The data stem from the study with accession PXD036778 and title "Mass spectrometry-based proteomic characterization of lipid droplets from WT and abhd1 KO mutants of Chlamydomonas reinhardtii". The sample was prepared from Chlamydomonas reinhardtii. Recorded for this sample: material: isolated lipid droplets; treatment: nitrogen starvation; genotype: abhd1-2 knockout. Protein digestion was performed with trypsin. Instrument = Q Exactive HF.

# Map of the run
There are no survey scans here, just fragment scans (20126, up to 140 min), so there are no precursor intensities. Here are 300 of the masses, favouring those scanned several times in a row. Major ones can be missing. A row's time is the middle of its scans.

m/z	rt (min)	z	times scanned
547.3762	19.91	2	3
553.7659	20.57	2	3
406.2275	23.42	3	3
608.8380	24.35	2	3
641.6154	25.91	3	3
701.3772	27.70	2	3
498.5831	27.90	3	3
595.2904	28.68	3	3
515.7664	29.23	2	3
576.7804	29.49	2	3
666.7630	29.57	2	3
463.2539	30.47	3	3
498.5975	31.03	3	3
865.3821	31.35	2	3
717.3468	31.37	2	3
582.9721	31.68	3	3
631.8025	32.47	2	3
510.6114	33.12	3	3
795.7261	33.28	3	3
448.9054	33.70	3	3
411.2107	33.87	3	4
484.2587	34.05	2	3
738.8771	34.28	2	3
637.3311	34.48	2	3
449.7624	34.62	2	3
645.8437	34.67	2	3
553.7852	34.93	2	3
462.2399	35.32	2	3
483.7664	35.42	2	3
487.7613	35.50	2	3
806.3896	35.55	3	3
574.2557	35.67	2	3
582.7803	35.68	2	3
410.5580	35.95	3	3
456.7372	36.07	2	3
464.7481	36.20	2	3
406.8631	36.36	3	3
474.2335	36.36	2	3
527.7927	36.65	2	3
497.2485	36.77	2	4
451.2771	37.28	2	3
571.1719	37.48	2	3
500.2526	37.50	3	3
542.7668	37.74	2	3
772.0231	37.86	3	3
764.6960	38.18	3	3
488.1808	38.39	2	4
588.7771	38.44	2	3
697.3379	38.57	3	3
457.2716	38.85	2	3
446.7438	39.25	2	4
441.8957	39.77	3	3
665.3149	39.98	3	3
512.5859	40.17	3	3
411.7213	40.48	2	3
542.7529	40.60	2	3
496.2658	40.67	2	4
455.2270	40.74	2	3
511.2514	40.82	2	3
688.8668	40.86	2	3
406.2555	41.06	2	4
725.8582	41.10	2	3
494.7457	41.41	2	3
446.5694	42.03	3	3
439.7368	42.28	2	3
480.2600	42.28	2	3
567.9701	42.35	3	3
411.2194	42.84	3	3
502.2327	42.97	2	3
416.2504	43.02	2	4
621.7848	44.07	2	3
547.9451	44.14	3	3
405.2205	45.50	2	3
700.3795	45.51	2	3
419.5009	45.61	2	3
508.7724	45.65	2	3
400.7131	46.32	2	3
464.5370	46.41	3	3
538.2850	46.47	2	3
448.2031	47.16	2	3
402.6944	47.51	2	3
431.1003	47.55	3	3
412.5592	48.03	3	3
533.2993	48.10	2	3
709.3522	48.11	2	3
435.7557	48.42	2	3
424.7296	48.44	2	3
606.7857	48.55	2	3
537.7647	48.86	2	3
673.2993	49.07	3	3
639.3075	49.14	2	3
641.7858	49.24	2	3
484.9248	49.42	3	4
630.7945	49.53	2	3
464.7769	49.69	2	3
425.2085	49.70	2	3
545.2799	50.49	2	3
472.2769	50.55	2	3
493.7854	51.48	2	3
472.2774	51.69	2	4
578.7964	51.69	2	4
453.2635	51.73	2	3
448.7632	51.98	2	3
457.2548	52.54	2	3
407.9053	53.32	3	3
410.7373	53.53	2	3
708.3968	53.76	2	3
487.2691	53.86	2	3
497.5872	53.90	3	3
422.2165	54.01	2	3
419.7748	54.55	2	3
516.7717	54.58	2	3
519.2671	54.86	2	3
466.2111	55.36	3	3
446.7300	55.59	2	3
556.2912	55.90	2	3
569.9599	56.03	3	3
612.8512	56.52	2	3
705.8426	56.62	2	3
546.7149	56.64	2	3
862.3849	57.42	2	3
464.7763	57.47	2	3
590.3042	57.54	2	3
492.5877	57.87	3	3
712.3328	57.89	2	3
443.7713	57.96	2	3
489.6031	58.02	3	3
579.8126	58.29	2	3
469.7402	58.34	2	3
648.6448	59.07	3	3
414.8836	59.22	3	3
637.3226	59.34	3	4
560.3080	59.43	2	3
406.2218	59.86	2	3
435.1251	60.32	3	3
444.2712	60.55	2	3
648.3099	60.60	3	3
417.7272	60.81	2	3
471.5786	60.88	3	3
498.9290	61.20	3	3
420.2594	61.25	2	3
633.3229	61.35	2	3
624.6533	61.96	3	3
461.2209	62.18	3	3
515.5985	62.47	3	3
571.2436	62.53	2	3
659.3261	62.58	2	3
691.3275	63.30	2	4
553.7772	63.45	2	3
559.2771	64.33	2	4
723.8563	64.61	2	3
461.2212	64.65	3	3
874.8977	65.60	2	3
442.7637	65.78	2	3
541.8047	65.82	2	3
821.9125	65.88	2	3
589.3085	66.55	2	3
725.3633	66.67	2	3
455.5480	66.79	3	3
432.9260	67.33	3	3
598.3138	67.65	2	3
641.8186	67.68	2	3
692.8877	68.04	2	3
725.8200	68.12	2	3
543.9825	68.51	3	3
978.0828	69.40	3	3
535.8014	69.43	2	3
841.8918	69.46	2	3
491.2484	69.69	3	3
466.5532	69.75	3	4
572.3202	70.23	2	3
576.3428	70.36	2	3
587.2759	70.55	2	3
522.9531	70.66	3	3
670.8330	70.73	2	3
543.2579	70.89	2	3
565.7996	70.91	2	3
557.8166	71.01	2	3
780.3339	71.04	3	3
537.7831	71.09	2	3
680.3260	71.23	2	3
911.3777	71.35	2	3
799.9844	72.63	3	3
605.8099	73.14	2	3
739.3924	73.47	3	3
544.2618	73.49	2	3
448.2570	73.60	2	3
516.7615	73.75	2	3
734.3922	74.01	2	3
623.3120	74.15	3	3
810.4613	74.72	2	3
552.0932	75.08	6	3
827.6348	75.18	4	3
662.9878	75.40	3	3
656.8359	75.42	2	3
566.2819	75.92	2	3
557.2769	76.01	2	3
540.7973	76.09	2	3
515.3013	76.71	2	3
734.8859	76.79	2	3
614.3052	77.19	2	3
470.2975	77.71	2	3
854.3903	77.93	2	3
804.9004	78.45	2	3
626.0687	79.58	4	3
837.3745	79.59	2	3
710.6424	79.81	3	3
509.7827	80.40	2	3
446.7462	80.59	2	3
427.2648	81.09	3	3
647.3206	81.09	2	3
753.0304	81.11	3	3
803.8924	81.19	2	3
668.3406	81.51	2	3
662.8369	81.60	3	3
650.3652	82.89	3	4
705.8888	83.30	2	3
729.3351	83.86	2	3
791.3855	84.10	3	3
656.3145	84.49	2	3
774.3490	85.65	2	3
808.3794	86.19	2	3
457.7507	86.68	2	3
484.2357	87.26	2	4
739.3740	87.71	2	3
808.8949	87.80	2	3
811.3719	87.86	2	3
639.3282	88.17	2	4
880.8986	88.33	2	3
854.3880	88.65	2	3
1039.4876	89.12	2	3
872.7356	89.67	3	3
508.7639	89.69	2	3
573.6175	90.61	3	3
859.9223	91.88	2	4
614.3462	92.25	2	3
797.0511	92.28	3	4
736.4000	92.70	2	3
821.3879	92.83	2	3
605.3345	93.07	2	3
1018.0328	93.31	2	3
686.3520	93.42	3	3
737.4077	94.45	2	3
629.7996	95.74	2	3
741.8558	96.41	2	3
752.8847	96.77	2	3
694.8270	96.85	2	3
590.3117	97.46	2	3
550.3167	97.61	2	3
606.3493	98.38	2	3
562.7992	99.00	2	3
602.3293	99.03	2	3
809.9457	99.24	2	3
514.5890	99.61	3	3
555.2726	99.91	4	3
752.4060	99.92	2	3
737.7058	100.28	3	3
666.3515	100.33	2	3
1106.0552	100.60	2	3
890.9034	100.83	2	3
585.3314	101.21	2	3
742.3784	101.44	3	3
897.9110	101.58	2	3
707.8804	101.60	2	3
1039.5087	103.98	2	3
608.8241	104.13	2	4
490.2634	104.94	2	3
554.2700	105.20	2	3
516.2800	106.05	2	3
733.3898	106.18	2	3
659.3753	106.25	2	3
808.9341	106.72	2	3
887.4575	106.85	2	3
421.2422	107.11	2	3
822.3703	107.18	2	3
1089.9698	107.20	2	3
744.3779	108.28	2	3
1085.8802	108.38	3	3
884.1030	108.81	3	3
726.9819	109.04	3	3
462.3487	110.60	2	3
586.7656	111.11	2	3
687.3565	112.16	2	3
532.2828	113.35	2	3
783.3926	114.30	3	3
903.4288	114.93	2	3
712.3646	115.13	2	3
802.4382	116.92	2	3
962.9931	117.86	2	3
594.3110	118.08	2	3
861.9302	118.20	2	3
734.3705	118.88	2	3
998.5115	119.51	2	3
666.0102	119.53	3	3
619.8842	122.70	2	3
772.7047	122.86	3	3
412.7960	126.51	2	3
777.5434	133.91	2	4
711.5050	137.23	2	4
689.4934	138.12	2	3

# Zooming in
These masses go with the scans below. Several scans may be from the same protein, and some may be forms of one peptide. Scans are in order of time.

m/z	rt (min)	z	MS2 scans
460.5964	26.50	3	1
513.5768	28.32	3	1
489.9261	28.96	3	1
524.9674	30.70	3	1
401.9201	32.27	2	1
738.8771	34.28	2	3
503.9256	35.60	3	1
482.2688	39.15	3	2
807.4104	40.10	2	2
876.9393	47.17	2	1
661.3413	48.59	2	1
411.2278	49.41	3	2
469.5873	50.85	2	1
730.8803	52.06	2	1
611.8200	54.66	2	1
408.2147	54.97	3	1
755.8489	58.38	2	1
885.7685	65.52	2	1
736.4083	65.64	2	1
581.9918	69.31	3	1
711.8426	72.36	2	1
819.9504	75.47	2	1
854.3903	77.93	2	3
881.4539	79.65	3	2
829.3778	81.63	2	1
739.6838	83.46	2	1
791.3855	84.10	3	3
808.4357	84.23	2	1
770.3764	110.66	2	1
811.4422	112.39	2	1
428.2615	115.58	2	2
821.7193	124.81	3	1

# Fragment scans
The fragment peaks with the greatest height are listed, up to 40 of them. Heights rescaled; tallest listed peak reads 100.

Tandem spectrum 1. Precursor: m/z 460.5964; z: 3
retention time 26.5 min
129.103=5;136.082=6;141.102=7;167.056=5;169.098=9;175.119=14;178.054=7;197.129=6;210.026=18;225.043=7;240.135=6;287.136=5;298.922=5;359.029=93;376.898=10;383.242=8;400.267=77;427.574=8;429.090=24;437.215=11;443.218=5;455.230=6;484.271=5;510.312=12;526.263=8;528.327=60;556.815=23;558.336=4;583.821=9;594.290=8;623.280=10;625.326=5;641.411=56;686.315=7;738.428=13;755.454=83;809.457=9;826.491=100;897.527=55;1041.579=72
Match: VPAAGSAANIQPKR
Confidence: 99%
From: Flagellar associated protein (CHLRE_02g077800v5, A0A2K3E0C1)
Matched peaks:
175.119 → y1
400.267 → y3
528.327 → y4
641.411 → y5
755.454 → y6
826.491 → y7
897.527 → y8
1041.579 → y10
556.815 → y11++
427.574 → y13+++
197.129 → b2
625.326 → b8
383.242 → y3-NH3
510.312 → y4-H2O
738.428 → y6-NH3
809.457 → y7-NH3
484.271 → y9-NH3++
583.821 → y12-NH3++
141.102 → internal PA-CO
169.098 → internal PA
240.135 → internal PAA
287.136 → internal AAGS

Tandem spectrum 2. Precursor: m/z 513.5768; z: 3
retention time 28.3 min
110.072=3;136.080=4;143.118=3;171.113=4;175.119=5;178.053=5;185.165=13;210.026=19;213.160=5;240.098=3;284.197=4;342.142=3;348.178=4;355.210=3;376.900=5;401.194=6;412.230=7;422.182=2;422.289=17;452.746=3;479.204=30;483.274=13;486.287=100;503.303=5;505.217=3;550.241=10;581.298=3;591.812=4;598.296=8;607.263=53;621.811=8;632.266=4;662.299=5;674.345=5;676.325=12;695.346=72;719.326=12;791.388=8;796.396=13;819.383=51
Match: TSC[+57.0215]RLSGGLGAGSC[+57.0215]R
Confidence: 99%
From: Keratin, type I cytoskeletal 17 (KRT17, Q04695, Homo sapiens) (or a close relative), a common contaminant
Matched peaks:
175.119 → y1
422.182 → y3
479.204 → y4
550.241 → y5
607.263 → y6
505.217 → b4
819.383 → b8
791.388 → a8

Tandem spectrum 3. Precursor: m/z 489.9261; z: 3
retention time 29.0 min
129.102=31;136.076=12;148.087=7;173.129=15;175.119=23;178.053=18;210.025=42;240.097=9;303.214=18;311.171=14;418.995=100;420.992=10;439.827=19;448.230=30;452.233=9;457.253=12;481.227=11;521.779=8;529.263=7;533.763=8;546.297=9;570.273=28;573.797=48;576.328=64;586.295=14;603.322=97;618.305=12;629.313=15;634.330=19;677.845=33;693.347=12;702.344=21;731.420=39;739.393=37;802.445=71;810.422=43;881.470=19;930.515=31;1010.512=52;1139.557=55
Match: ISKEEAAYKLC[+57.0215]R
Confidence: 99%
From: 40S ribosomal protein S4 (CHLRE_06g308250v5, A8IMP6)
Matched peaks:
175.119 → y1
448.230 → y3
576.328 → y4
739.393 → y5
810.422 → y6
881.470 → y7
1010.512 → y8
1139.557 → y9
570.273 → y9++
634.330 → y10++
677.845 → y11++
452.233 → y11+++
173.129 → a2
136.076 → Imm-Y
Looks chimeric with: ILQSIEQSEQAKGNEKR (4+, m/z 490.26): y2 303.214, y4 546.297, y5 603.322, y6 731.420, y8 930.515

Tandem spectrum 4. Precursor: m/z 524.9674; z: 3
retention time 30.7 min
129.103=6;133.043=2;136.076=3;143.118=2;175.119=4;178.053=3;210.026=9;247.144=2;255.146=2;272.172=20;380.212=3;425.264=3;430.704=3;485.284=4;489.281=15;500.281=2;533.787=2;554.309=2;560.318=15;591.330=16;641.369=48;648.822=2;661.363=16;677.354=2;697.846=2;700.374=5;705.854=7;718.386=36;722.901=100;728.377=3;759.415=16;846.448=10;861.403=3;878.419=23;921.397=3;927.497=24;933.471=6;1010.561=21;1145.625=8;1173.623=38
Match: KYVVRPSSGVVEPR
Confidence: 90%
From: Uncharacterized protein (CHLRE_03g196900v5, A8IWT7)
Matched peaks:
175.119 → y1
272.172 → y2
500.281 → y4
927.497 → y9
641.369 → y12++
722.901 → y13++
255.146 → y2-NH3
533.787 → y10-NH3++
136.076 → Imm-Y
Looks chimeric with: GLC[+57.0215]GTAGGISR (2+, m/z 524.76): y5 489.281, y6 560.318, y7 661.363, y8 718.386, y9 878.419

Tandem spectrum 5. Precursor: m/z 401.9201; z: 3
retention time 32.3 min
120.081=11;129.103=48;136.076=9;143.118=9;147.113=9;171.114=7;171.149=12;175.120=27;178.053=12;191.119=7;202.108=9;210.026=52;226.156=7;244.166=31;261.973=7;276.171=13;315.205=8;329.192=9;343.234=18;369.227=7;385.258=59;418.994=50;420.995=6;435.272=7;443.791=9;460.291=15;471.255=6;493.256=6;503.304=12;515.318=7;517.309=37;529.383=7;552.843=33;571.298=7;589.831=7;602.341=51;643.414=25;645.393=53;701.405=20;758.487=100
Match: VAFKIKTTAPK
Confidence: 99%
From: Uncharacterized protein (CHLRE_03g196900v5, A8IWT7)
Matched peaks:
147.113 → y1
244.166 → y2
315.205 → y3
645.393 → y6
758.487 → y7
443.791 → y8++
552.843 → y10++
171.114 → b2
129.103 → y1-H2O
226.156 → y2-H2O
435.272 → y8-NH3++
143.118 → a2
343.234 → internal IKT
460.291 → internal AFKI
120.081 → Imm-F

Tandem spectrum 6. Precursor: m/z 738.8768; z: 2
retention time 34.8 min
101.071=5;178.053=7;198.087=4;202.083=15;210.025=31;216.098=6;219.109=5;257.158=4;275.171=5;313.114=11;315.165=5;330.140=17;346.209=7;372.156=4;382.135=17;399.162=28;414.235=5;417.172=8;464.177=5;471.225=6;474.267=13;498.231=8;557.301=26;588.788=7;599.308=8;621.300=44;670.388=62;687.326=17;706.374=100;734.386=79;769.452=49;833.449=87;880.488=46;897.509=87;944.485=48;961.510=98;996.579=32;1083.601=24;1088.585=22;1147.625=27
Match: SNQSVQVIM[+15.9949]QAQK
Confidence: 99%
From: Uncharacterized protein (CHLRE_03g196900v5, A8IWT7)
Matched peaks:
275.171 → y2
346.209 → y3
474.267 → y4
621.300 → y5
734.386 → y6
833.449 → y7
961.510 → y8
1147.625 → y10
202.083 → b2
330.140 → b3
417.172 → b4
557.301 → y5-CH4SO
670.388 → y6-CH4SO
769.452 → y7-CH4SO
897.509 → y8-CH4SO
944.485 → y8-NH3
996.579 → y9-CH4SO
313.114 → b3-NH3
399.162 → b4-H2O
498.231 → b5-H2O
198.087 → internal QS-H2O
216.098 → internal QS
315.165 → internal QSV
414.235 → internal SVQV
101.071 → Imm-Q

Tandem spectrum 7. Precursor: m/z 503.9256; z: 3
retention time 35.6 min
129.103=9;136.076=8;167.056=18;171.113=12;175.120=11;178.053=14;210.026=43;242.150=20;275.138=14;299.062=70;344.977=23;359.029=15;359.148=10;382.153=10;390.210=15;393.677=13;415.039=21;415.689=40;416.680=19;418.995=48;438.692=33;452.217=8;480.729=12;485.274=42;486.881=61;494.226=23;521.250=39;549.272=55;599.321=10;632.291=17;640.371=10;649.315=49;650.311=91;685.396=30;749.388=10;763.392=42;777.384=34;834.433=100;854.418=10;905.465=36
Match: M[+15.9949]SKEITALAPSAM[+15.9949]K
Confidence: 50%
Alternative assignments: other - 50%
From: Actin (P53498), if the peptide is right
Matched peaks:
452.217 → y4
549.272 → y5
275.138 → y5++
905.465 → y9
777.384 → b7
129.103 → y1-H2O
485.274 → y5-CH4SO
749.388 → a7

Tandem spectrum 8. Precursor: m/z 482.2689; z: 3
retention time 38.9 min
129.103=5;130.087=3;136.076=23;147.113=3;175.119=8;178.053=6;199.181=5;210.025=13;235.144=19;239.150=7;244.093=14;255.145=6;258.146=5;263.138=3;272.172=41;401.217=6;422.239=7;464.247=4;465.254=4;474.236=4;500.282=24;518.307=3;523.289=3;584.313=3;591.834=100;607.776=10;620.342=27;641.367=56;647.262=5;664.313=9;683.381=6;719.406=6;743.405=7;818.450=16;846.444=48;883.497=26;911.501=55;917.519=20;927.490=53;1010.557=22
Relative to scan 4, the neutral mass is about 128.10 Da lighter. Shared peaks include that scan's y1, y2, y4, y9 and y12++.
Match: YVVRPSSGVVEPR
Confidence: 99%
From: Uncharacterized protein (CHLRE_03g196900v5, A8IWT7)
Matched peaks:
175.119 → y1
272.172 → y2
401.217 → y3
500.282 → y4
743.405 → y7
927.490 → y9
464.247 → y9++
591.834 → y11++
641.367 → y12++
263.138 → b2
518.307 → b4
846.444 → b8
255.145 → y2-NH3
235.144 → a2
818.450 → a8
136.076 → Imm-Y

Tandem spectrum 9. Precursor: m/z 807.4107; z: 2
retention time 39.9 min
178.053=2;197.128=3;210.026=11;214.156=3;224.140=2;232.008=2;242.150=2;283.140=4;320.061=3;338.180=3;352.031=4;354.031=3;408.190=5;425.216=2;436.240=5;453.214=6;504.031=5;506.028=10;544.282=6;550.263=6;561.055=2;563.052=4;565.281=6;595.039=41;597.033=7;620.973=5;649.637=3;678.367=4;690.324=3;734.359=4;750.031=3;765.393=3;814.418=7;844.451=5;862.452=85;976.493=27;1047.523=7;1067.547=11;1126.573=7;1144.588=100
Match: QLNNPANPSLETSTK
Confidence: 99%
From: Uncharacterized membrane protein ycf78 (ycf78, P36495)
Matched peaks:
436.240 → y4
565.281 → y5
678.367 → y6
765.393 → y7
862.452 → y8
976.493 → y9
1047.523 → y10
1144.588 → y11
242.150 → b2
1126.573 → y11-H2O
224.140 → b2-H2O
338.180 → b3-H2O
453.214 → b4-NH3
550.263 → b5-NH3
734.359 → b7-H2O
214.156 → a2
283.140 → internal NPA

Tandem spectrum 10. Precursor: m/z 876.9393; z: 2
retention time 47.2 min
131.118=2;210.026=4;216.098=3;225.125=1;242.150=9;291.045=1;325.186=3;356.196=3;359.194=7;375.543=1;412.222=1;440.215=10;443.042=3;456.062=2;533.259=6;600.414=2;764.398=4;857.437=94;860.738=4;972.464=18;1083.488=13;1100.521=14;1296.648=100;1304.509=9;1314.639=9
Match: LQNTPVQDPNISSPDK
Confidence: 99%
From: Uncharacterized membrane protein ycf78 (ycf78, P36495)
Matched peaks:
359.194 → y3
533.259 → y5
857.437 → y8
972.464 → y9
1100.521 → y10
1296.648 → y12
242.150 → b2
356.196 → b3
1083.488 → y10-NH3
225.125 → b2-NH3
440.215 → b4-NH3
764.398 → b7-NH3
216.098 → internal NT
325.186 → internal PVQ
412.222 → internal NTPV

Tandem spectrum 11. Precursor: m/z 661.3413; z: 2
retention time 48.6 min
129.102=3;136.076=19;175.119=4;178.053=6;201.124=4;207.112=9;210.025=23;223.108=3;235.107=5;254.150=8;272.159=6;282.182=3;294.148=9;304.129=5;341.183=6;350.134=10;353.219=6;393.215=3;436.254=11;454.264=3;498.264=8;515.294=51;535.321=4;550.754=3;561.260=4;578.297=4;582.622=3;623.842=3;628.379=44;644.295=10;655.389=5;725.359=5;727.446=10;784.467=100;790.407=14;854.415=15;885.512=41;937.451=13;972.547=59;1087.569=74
Match: YADSTGVLPATAR
Confidence: 99%
From: Uncharacterized protein (CHLRE_03g205550v5, A0A2K3DZ30)
Matched peaks:
175.119 → y1
515.294 → y5
628.379 → y6
727.446 → y7
784.467 → y8
885.512 → y9
972.547 → y10
1087.569 → y11
235.107 → b2
350.134 → b3
498.264 → y5-NH3
207.112 → a2
282.182 → internal LPA
341.183 → internal PATA
136.076 → Imm-Y

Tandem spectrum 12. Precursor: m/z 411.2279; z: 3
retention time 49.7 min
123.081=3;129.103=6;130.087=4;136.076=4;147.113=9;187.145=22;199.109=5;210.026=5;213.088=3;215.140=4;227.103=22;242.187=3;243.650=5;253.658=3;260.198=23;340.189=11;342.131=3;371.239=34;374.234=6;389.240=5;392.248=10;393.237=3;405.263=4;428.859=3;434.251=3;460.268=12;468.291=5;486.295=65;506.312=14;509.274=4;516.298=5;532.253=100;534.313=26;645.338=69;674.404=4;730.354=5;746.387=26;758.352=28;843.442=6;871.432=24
Match: TIRYPDPEIK
Confidence: 99%
From: 40S ribosomal protein S4 (CHLRE_06g308250v5, A8IMP6)
Matched peaks:
147.113 → y1
260.198 → y2
389.240 → y3
486.295 → y4
243.650 → y4++
509.274 → y8++
215.140 → b2
371.239 → b3
746.387 → b6
843.442 → b7
129.103 → y1-H2O
130.087 → y1-NH3
242.187 → y2-H2O
516.298 → b4-H2O
187.145 → a2
199.109 → internal PE-CO
213.088 → internal PD
227.103 → internal PE
340.189 → internal PEI
342.131 → internal DPE
532.253 → internal RYPD
136.076 → Imm-Y

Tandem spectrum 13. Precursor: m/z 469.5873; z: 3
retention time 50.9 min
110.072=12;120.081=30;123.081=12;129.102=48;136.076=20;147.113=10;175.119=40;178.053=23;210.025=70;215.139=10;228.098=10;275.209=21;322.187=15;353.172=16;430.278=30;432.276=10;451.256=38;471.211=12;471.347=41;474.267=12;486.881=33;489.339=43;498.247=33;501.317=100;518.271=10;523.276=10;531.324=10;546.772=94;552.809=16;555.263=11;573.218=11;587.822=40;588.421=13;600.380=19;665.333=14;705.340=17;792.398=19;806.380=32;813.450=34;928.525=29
Match: TPAAHGAEAVAAAIR with an M+1 precursor
Confidence: 75%
Alternative assignments: other - 25%
From: Uncharacterized protein (CHLRE_03g205550v5, A0A2K3DZ30), if the peptide is right
Matched peaks:
175.119 → y1
430.278 → y4
501.317 → y5
600.380 → y6
928.525 → y10
806.380 → b9
110.072 → Imm-H

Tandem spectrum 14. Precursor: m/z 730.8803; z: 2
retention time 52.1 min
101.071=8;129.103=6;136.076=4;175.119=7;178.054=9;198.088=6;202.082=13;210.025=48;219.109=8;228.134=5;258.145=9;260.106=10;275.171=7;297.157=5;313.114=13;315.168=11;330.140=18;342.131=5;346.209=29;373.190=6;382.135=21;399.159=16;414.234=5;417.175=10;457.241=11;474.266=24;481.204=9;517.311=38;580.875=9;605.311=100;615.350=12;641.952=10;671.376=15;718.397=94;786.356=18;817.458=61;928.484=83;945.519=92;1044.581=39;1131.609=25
Against scan 6, the neutral mass is about 15.99 Da lighter. Recurring here: that scan's b2, b3, b4, y2, y3 and y4. Shifted by that mass: that scan's y5 to 605.311, y6 to 718.397, y7 to 817.458, y8 to 945.519, y10 to 1131.609.
Match: SNQSVQVIMQAQK
Confidence: 99%
From: Uncharacterized protein (CHLRE_03g196900v5, A8IWT7)
Matched peaks:
275.171 → y2
346.209 → y3
474.266 → y4
605.311 → y5
718.397 → y6
817.458 → y7
945.519 → y8
1044.581 → y9
1131.609 → y10
202.082 → b2
330.140 → b3
417.175 → b4
129.103 → y1-H2O
258.145 → y2-NH3
457.241 → y4-NH3
928.484 → y8-NH3
313.114 → b3-NH3
399.159 → b4-H2O
228.134 → internal VQ
260.106 → internal MQ
297.157 → internal QSV-H2O
315.168 → internal QSV
373.190 → internal IMQ
414.234 → internal SVQV
101.071 → Imm-Q

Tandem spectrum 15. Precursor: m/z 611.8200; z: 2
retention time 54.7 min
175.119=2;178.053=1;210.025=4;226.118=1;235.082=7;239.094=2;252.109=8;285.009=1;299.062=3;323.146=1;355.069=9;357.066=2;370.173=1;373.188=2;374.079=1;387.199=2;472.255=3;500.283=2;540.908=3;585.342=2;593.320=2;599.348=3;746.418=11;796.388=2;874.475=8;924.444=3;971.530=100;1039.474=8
Match: NHPQFVLPDR
Confidence: 99%
From: Malate synthase (MS1, Q6X898)
Matched peaks:
175.119 → y1
387.199 → y3
500.283 → y4
599.348 → y5
746.418 → y6
874.475 → y7
971.530 → y8
252.109 → b2
370.173 → y3-NH3
235.082 → b2-NH3
226.118 → internal PQ
373.188 → internal PQF
472.255 → internal PQFV
585.342 → internal PQFVL

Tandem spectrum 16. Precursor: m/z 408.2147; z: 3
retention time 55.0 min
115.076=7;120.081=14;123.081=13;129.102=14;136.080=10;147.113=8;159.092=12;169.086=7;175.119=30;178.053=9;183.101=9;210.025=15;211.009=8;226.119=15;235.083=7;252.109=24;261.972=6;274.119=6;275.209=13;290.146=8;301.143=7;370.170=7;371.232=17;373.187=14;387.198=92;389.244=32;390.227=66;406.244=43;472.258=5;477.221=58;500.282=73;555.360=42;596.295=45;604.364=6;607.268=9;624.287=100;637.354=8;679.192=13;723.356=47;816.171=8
The same neutral mass as scan 15, at another charge and at about the same time. Recurring here: that scan's b2, y1, y3 and y4.
Match: NHPQFVLPDR
Confidence: 99%
From: Malate synthase (MS1, Q6X898)
Matched peaks:
175.119 → y1
290.146 → y2
387.198 → y3
500.282 → y4
252.109 → b2
477.221 → b4
624.287 → b5
723.356 → b6
370.170 → y3-NH3
235.083 → b2-NH3
607.268 → b5-NH3
596.295 → a5
226.119 → internal PQ
373.187 → internal PQF
472.258 → internal PQFV
120.081 → Imm-F

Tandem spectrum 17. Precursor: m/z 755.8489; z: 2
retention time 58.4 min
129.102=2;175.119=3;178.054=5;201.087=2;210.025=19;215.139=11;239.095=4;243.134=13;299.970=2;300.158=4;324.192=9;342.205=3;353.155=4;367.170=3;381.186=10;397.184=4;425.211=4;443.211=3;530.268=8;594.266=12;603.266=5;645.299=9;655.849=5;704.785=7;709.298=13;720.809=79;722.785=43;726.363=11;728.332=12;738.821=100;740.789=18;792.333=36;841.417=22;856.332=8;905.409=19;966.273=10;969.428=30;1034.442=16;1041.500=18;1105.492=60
Match: ELVAEIM[+15.9949]DGSAM[+15.9949]GR
Confidence: 99%
From: Protein-S-isoprenylcysteine O-methyltransferase (CHLRE_03g145427v5, A0A2K3DVA4)
Matched peaks:
175.119 → y1
594.266 → y6
709.298 → y7
856.332 → y8
969.428 → y9
243.134 → b2
342.205 → b3
530.268 → y6-CH4SO
645.299 → y7-CH4SO
792.333 → y8-CH4SO
1105.492 → y11-CH4SO
324.192 → b3-H2O
215.139 → a2

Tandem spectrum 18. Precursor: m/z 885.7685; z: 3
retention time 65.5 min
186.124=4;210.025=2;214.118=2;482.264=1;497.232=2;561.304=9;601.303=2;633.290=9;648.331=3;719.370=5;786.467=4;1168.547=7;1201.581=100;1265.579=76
Match: NVSFKPLSNTNSVPSTNM[+15.9949]ASPTTSR with an M+2 precursor
Confidence: 85%
Alternative assignments: other - 15%
From: Uncharacterized membrane protein ycf78 (ycf78, P36495)
Matched peaks:
561.304 → y5
648.331 → y6
719.370 → y7
1168.547 → y11
1265.579 → y12
633.290 → y12++
214.118 → b2
1201.581 → y12-CH4SO
186.124 → a2

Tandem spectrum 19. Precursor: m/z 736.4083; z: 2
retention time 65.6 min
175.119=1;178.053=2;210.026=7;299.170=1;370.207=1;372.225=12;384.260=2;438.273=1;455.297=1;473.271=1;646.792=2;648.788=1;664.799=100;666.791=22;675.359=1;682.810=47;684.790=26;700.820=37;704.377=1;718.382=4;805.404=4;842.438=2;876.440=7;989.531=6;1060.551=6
Match: LGAGLALASSSATPGAK
Confidence: 90%
From: Uncharacterized protein (CHLRE_09g416800v5, A8J525)
Matched peaks:
372.225 → y4
473.271 → y5
718.382 → y8
805.404 → y9
876.440 → y10
989.531 → y11
1060.551 → y12
299.170 → b4

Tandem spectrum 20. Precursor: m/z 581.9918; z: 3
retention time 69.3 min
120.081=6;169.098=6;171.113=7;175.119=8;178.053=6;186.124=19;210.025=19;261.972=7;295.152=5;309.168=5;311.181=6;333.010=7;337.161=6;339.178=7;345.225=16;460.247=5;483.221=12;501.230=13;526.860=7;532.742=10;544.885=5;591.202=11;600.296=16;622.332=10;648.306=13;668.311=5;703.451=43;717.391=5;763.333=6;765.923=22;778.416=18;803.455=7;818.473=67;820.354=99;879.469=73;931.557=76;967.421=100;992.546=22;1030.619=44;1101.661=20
Match: NVPTGSSAVIDSTVLRK
Confidence: 90%
From: Uncharacterized membrane protein ycf78 (ycf78, P36495)
Matched peaks:
703.451 → y6
818.473 → y7
931.557 → y8
1030.619 → y9
1101.661 → y10
717.391 → y14++
765.923 → y15++
186.124 → a2
501.230 → internal PTGSSA

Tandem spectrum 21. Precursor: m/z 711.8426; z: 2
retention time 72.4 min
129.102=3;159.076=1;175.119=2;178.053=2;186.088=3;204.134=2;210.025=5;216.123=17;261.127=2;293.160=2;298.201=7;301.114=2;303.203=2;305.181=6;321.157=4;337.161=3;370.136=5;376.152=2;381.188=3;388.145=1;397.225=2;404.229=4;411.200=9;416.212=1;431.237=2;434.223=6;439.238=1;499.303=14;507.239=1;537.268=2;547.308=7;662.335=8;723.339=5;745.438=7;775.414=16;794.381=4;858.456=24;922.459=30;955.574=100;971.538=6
Match: ANDSIM[+15.9949]LDIETGK
Confidence: 99%
From: 40S ribosomal protein S4 (CHLRE_06g308250v5, A8IMP6)
Matched peaks:
204.134 → y2
305.181 → y3
434.223 → y4
547.308 → y5
662.335 → y6
775.414 → y7
922.459 → y8
186.088 → b2
301.114 → b3
388.145 → b4
129.102 → y1-H2O
416.212 → y4-H2O
858.456 → y8-CH4SO
971.538 → y9-CH4SO
370.136 → b4-H2O
376.152 → internal M[+15.9949]LD

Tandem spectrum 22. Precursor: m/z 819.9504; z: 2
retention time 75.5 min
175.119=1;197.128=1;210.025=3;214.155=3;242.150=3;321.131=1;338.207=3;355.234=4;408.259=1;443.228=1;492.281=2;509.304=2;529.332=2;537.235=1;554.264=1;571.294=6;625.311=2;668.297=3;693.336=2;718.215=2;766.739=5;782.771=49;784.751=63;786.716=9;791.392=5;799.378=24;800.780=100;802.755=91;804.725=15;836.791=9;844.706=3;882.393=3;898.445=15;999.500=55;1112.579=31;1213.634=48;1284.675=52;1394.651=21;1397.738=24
Match: QLLATITVNNPNGQR
Confidence: 99%
From: Uncharacterized protein (CHLRE_03g196900v5, A8IWT7)
Matched peaks:
175.119 → y1
571.294 → y5
799.378 → y7
898.445 → y8
999.500 → y9
1112.579 → y10
1213.634 → y11
1284.675 → y12
1397.738 → y13
242.150 → b2
355.234 → b3
554.264 → y5-NH3
338.207 → b3-NH3
408.259 → b4-H2O
509.304 → b5-H2O
214.155 → a2

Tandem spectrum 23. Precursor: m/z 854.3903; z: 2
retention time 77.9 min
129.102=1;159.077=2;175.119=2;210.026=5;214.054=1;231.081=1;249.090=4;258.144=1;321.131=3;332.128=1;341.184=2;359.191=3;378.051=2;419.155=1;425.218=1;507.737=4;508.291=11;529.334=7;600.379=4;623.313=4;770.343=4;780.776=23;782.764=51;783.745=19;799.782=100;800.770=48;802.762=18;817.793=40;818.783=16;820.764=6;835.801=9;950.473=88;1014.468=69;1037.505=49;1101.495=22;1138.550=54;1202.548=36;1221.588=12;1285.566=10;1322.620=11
Match: SAVTM[+15.9949]TSPFM[+15.9949]DAYVR
Confidence: 99%
From: Malate synthase (MS1, Q6X898)
Matched peaks:
175.119 → y1
508.291 → y4
623.313 → y5
770.343 → y6
1014.468 → y8
507.737 → y8++
1101.495 → y9
1202.548 → y10
159.077 → b2
258.144 → b3
359.191 → b4
950.473 → y8-CH4SO
1037.505 → y9-CH4SO
1138.550 → y10-CH4SO
341.184 → b4-H2O

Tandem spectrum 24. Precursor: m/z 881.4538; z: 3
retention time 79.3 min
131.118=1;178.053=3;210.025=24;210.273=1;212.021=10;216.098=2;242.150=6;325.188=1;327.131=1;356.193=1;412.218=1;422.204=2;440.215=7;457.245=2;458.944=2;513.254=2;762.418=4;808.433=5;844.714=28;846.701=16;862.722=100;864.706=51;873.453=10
Match: LQNTPVQDPNISSPDKVLTTAM[+15.9949]QK with an M+1 precursor
Confidence: 85%
Alternative assignments: other - 15%
From: Uncharacterized membrane protein ycf78 (ycf78, P36495)
Matched peaks:
422.204 → y3
808.433 → y7
873.453 → y16++
242.150 → b2
356.193 → b3
457.245 → b4
440.215 → b4-NH3

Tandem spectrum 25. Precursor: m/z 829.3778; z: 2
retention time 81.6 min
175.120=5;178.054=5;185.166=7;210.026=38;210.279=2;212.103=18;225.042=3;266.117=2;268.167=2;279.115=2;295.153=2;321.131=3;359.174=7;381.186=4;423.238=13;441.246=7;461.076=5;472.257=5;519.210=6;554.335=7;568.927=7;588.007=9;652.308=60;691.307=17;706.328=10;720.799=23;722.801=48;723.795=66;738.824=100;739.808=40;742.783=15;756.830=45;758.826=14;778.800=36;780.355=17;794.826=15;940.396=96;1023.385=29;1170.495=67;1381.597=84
Match: VIPNFM[+15.9949]C[+57.0215]QGGDFTR
Confidence: 75%
Alternative assignments: other - 25%
From: Peptidyl-prolyl cis-trans isomerase (cyp1, O65104), if the peptide is right
Matched peaks:
175.120 → y1
423.238 → y3
652.308 → y6
940.396 → y8
1381.597 → y12-CH4SO
185.166 → a2
359.174 → internal PNF
472.257 → internal IPNF

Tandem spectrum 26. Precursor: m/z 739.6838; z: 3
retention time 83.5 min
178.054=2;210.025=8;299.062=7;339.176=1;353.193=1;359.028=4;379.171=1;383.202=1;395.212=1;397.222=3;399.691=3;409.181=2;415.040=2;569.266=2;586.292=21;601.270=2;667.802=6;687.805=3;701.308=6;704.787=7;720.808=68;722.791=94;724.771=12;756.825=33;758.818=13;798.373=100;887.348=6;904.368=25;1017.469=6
Match: [+42.0106]-M[+15.9949]DKDNLELTSTIPDGEQPR
Confidence: 90%
From: RRM domain-containing protein (CHLRE_16g662702v5, A0A2K3CTM9)
Matched peaks:
586.292 → y5
701.308 → y6
798.373 → y7
399.691 → y7++
904.368 → b7
1017.469 → b8
383.202 → y3-NH3
569.266 → y5-NH3
887.348 → b7-NH3

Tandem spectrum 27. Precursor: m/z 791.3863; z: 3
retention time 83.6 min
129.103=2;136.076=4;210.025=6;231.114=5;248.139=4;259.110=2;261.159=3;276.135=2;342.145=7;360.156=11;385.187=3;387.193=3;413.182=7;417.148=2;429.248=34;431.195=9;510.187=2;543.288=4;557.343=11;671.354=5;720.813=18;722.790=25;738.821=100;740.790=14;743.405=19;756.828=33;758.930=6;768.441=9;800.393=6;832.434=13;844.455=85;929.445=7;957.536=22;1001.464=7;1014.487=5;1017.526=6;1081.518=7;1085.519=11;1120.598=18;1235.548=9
Match: QFTALQEETGM[+15.9949]YITGEKPANK
Confidence: 90%
From: ADP,ATP carrier protein (CHLRE_08g358526v5, A8JID6)
Matched peaks:
261.159 → y2
429.248 → y4
557.343 → y5
743.405 → y7
844.455 → y8
957.536 → y9
1120.598 → y10
276.135 → b2
129.103 → y1-H2O
259.110 → b2-NH3
360.156 → b3-NH3
431.195 → b4-NH3
543.288 → b5-H2O
671.354 → b6-H2O
800.393 → b7-H2O
929.445 → b8-H2O
248.139 → a2
136.076 → Imm-Y

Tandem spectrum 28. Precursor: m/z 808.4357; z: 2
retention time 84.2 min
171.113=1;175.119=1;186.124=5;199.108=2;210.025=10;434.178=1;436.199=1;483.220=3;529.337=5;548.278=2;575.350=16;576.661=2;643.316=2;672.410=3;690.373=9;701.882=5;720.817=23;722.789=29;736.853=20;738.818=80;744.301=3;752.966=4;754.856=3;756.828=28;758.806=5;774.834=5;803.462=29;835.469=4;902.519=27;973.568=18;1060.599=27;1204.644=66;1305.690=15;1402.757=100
Compared with scan 20, this peptide measures about 128.10 Da lighter. Moved by the same mass: that scan's y6 to 575.350 (y5 here), y7 to 690.373 (y6 here), y8 to 803.462 (y7 here), y9 to 902.519 (y8 here), y10 to 973.568 (y9 here).
Match: NVPTGSSAVIDSTVLR
Confidence: 99%
From: Uncharacterized membrane protein ycf78 (ycf78, P36495)
Matched peaks:
175.119 → y1
575.350 → y5
690.373 → y6
803.462 → y7
902.519 → y8
973.568 → y9
1060.599 → y10
1204.644 → y12
1305.690 → y13
1402.757 → y14
701.882 → y14++
186.124 → a2
171.113 → internal AV
199.108 → internal PT

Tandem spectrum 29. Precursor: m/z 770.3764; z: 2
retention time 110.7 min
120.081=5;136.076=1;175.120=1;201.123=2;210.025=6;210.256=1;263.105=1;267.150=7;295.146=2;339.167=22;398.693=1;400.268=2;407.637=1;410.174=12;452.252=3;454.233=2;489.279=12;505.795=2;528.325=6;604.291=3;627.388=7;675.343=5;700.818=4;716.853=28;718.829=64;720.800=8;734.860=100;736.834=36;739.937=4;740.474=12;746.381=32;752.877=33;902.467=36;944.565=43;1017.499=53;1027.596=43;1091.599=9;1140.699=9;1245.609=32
Match: FFDIDGVAADAATAR
Confidence: 99%
From: Sulfurtransferase (CHLRE_13g607050v5, A0A2K3D1J4)
Matched peaks:
175.120 → y1
489.279 → y5
675.343 → y7
746.381 → y8
902.467 → y10
1017.499 → y11
1245.609 → y13
295.146 → b2
410.174 → b3
267.150 → a2
120.081 → Imm-F

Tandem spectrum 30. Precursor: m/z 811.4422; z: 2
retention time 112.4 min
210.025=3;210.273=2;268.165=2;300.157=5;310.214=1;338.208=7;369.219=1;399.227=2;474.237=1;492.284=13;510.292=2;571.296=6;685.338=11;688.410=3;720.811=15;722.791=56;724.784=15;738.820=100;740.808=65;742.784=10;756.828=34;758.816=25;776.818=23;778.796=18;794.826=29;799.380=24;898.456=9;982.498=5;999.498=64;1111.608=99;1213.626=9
Compared with scan 22, the neutral mass is about 17.02 Da lighter. The peaks in common include scan 22's y5, y7, y8, y9 and y11. Moved by the same mass: scan 22's b3 to 338.208.
Match: [-17.0265]-QLLATITVNNPNGQR
Confidence: 90%
From: Uncharacterized protein (CHLRE_03g196900v5, A8IWT7)
Matched peaks:
474.237 → y4
571.296 → y5
685.338 → y6
799.380 → y7
898.456 → y8
999.498 → y9
1213.626 → y11
338.208 → b3
510.292 → b5
492.284 → b5-H2O
310.214 → a3

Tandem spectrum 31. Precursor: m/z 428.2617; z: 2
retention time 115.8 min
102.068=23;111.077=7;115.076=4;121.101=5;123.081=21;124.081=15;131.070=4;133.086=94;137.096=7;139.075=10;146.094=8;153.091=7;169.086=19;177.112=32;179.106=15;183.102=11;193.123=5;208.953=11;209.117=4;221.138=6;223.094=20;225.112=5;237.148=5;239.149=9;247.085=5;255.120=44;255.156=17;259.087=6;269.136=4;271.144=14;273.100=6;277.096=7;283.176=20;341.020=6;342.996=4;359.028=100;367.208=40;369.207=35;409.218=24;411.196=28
Match: unidentified

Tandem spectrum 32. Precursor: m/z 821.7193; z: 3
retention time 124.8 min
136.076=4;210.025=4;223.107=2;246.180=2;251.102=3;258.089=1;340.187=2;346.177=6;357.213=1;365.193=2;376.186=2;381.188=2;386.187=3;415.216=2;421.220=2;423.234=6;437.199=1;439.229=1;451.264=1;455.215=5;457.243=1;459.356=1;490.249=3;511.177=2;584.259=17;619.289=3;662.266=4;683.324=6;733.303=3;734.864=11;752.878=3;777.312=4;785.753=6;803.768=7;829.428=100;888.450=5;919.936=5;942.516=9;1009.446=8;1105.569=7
Match: YSLFDPC[+57.0215]KEM[+15.9949]AYIPLEDEVK
Confidence: 90%
From: ADP,ATP carrier protein (CHLRE_08g358526v5, A8JID6)
Matched peaks:
246.180 → y2
490.249 → y4
619.289 → y5
829.428 → y7
415.216 → y7++
942.516 → y8
1105.569 → y9
251.102 → b2
357.213 → y3-H2O
346.177 → b3-H2O
223.107 → a2
258.089 → internal PC[+57.0215]
340.187 → internal PLE
376.186 → internal LFD
386.187 → internal PC[+57.0215]K
455.215 → internal PLED
683.324 → internal PLEDEV
733.303 → internal PC[+57.0215]KEM[+15.9949]A
136.076 → Imm-Y

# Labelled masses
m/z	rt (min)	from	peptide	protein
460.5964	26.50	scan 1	VPAAGSAANIQPKR	Flagellar associated protein (A0A2K3E0C1)
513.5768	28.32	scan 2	TSC[+57.0215]RLSGGLGAGSC[+57.0215]R	KRT17 of Homo sapiens (or a close relative), a contaminant
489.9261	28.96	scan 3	ISKEEAAYKLC[+57.0215]R	40S ribosomal protein S4 (A8IMP6)
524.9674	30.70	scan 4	KYVVRPSSGVVEPR	Uncharacterized protein (A8IWT7)
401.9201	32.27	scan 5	VAFKIKTTAPK	Uncharacterized protein (A8IWT7)
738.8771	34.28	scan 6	SNQSVQVIM[+15.9949]QAQK	Uncharacterized protein (A8IWT7)
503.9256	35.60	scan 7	M[+15.9949]SKEITALAPSAM[+15.9949]K (only a guess)	Actin (P53498), if the peptide is right
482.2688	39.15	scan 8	YVVRPSSGVVEPR	Uncharacterized protein (A8IWT7)
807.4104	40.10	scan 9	QLNNPANPSLETSTK	ycf78
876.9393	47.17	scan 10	LQNTPVQDPNISSPDK	ycf78
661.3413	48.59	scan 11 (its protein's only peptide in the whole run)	YADSTGVLPATAR	Uncharacterized protein (A0A2K3DZ30) (rests on one peptide)
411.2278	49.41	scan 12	TIRYPDPEIK	40S ribosomal protein S4 (A8IMP6)
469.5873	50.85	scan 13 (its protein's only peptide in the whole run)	TPAAHGAEAVAAAIR with an M+1 precursor (uncertain)	Uncharacterized protein (A0A2K3DZ30), if the peptide is right (rests on one peptide)
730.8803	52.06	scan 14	SNQSVQVIMQAQK	Uncharacterized protein (A8IWT7)
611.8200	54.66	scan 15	NHPQFVLPDR	MS1
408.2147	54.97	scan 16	NHPQFVLPDR	MS1
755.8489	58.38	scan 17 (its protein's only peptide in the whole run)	ELVAEIM[+15.9949]DGSAM[+15.9949]GR	Protein-S-isoprenylcysteine O-methyltransferase (A0A2K3DVA4) (rests on one peptide)
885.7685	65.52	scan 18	NVSFKPLSNTNSVPSTNM[+15.9949]ASPTTSR with an M+2 precursor	ycf78
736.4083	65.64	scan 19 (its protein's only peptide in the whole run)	LGAGLALASSSATPGAK	Uncharacterized protein (A8J525) (rests on one peptide)
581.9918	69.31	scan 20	NVPTGSSAVIDSTVLRK	ycf78
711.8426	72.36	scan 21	ANDSIM[+15.9949]LDIETGK	40S ribosomal protein S4 (A8IMP6)
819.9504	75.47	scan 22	QLLATITVNNPNGQR	Uncharacterized protein (A8IWT7)
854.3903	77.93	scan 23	SAVTM[+15.9949]TSPFM[+15.9949]DAYVR	MS1
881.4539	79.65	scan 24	LQNTPVQDPNISSPDKVLTTAM[+15.9949]QK with an M+1 precursor	ycf78
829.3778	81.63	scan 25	VIPNFM[+15.9949]C[+57.0215]QGGDFTR (uncertain)	cyp1, if the peptide is right
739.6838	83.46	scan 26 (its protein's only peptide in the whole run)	[+42.0106]-M[+15.9949]DKDNLELTSTIPDGEQPR	RRM domain-containing protein (A0A2K3CTM9) (rests on one peptide)
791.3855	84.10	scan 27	QFTALQEETGM[+15.9949]YITGEKPANK	ADP,ATP carrier protein (A8JID6)
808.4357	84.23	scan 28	NVPTGSSAVIDSTVLR	ycf78
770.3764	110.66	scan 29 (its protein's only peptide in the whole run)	FFDIDGVAADAATAR	Sulfurtransferase (A0A2K3D1J4) (rests on one peptide)
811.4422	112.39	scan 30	[-17.0265]-QLLATITVNNPNGQR	Uncharacterized protein (A8IWT7)
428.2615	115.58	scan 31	no label	-
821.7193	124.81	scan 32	YSLFDPC[+57.0215]KEM[+15.9949]AYIPLEDEVK	ADP,ATP carrier protein (A8JID6)

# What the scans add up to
- Scans 3, 12 and 21: 3 peptides of 40S ribosomal protein S4 (CHLRE_06g308250v5, A8IMP6). These scans cover residues 114-125 and 146-168 of its 261 residues.
- Scans 4, 5, 6, 8, 14, 22 and 30: 5 peptides of Uncharacterized protein (CHLRE_03g196900v5, A8IWT7). These scans cover residues 25-77 of its 257 residues.
- Scans 9, 10, 18, 20, 24 and 28: 6 peptides of Uncharacterized membrane protein ycf78 (ycf78, P36495). These scans cover residues 449-463, 1112-1135, 1296-1312 and 1501-1525 of its 1995 residues.
- Scans 15, 16 and 23: 2 peptides of Malate synthase (MS1, Q6X898). These scans cover residues 290-314 of its 546 residues.
- Scans 27 and 32: 2 peptides of ADP,ATP carrier protein (CHLRE_08g358526v5, A8JID6). These scans cover residues 472-491 and 552-572 of its 577 residues.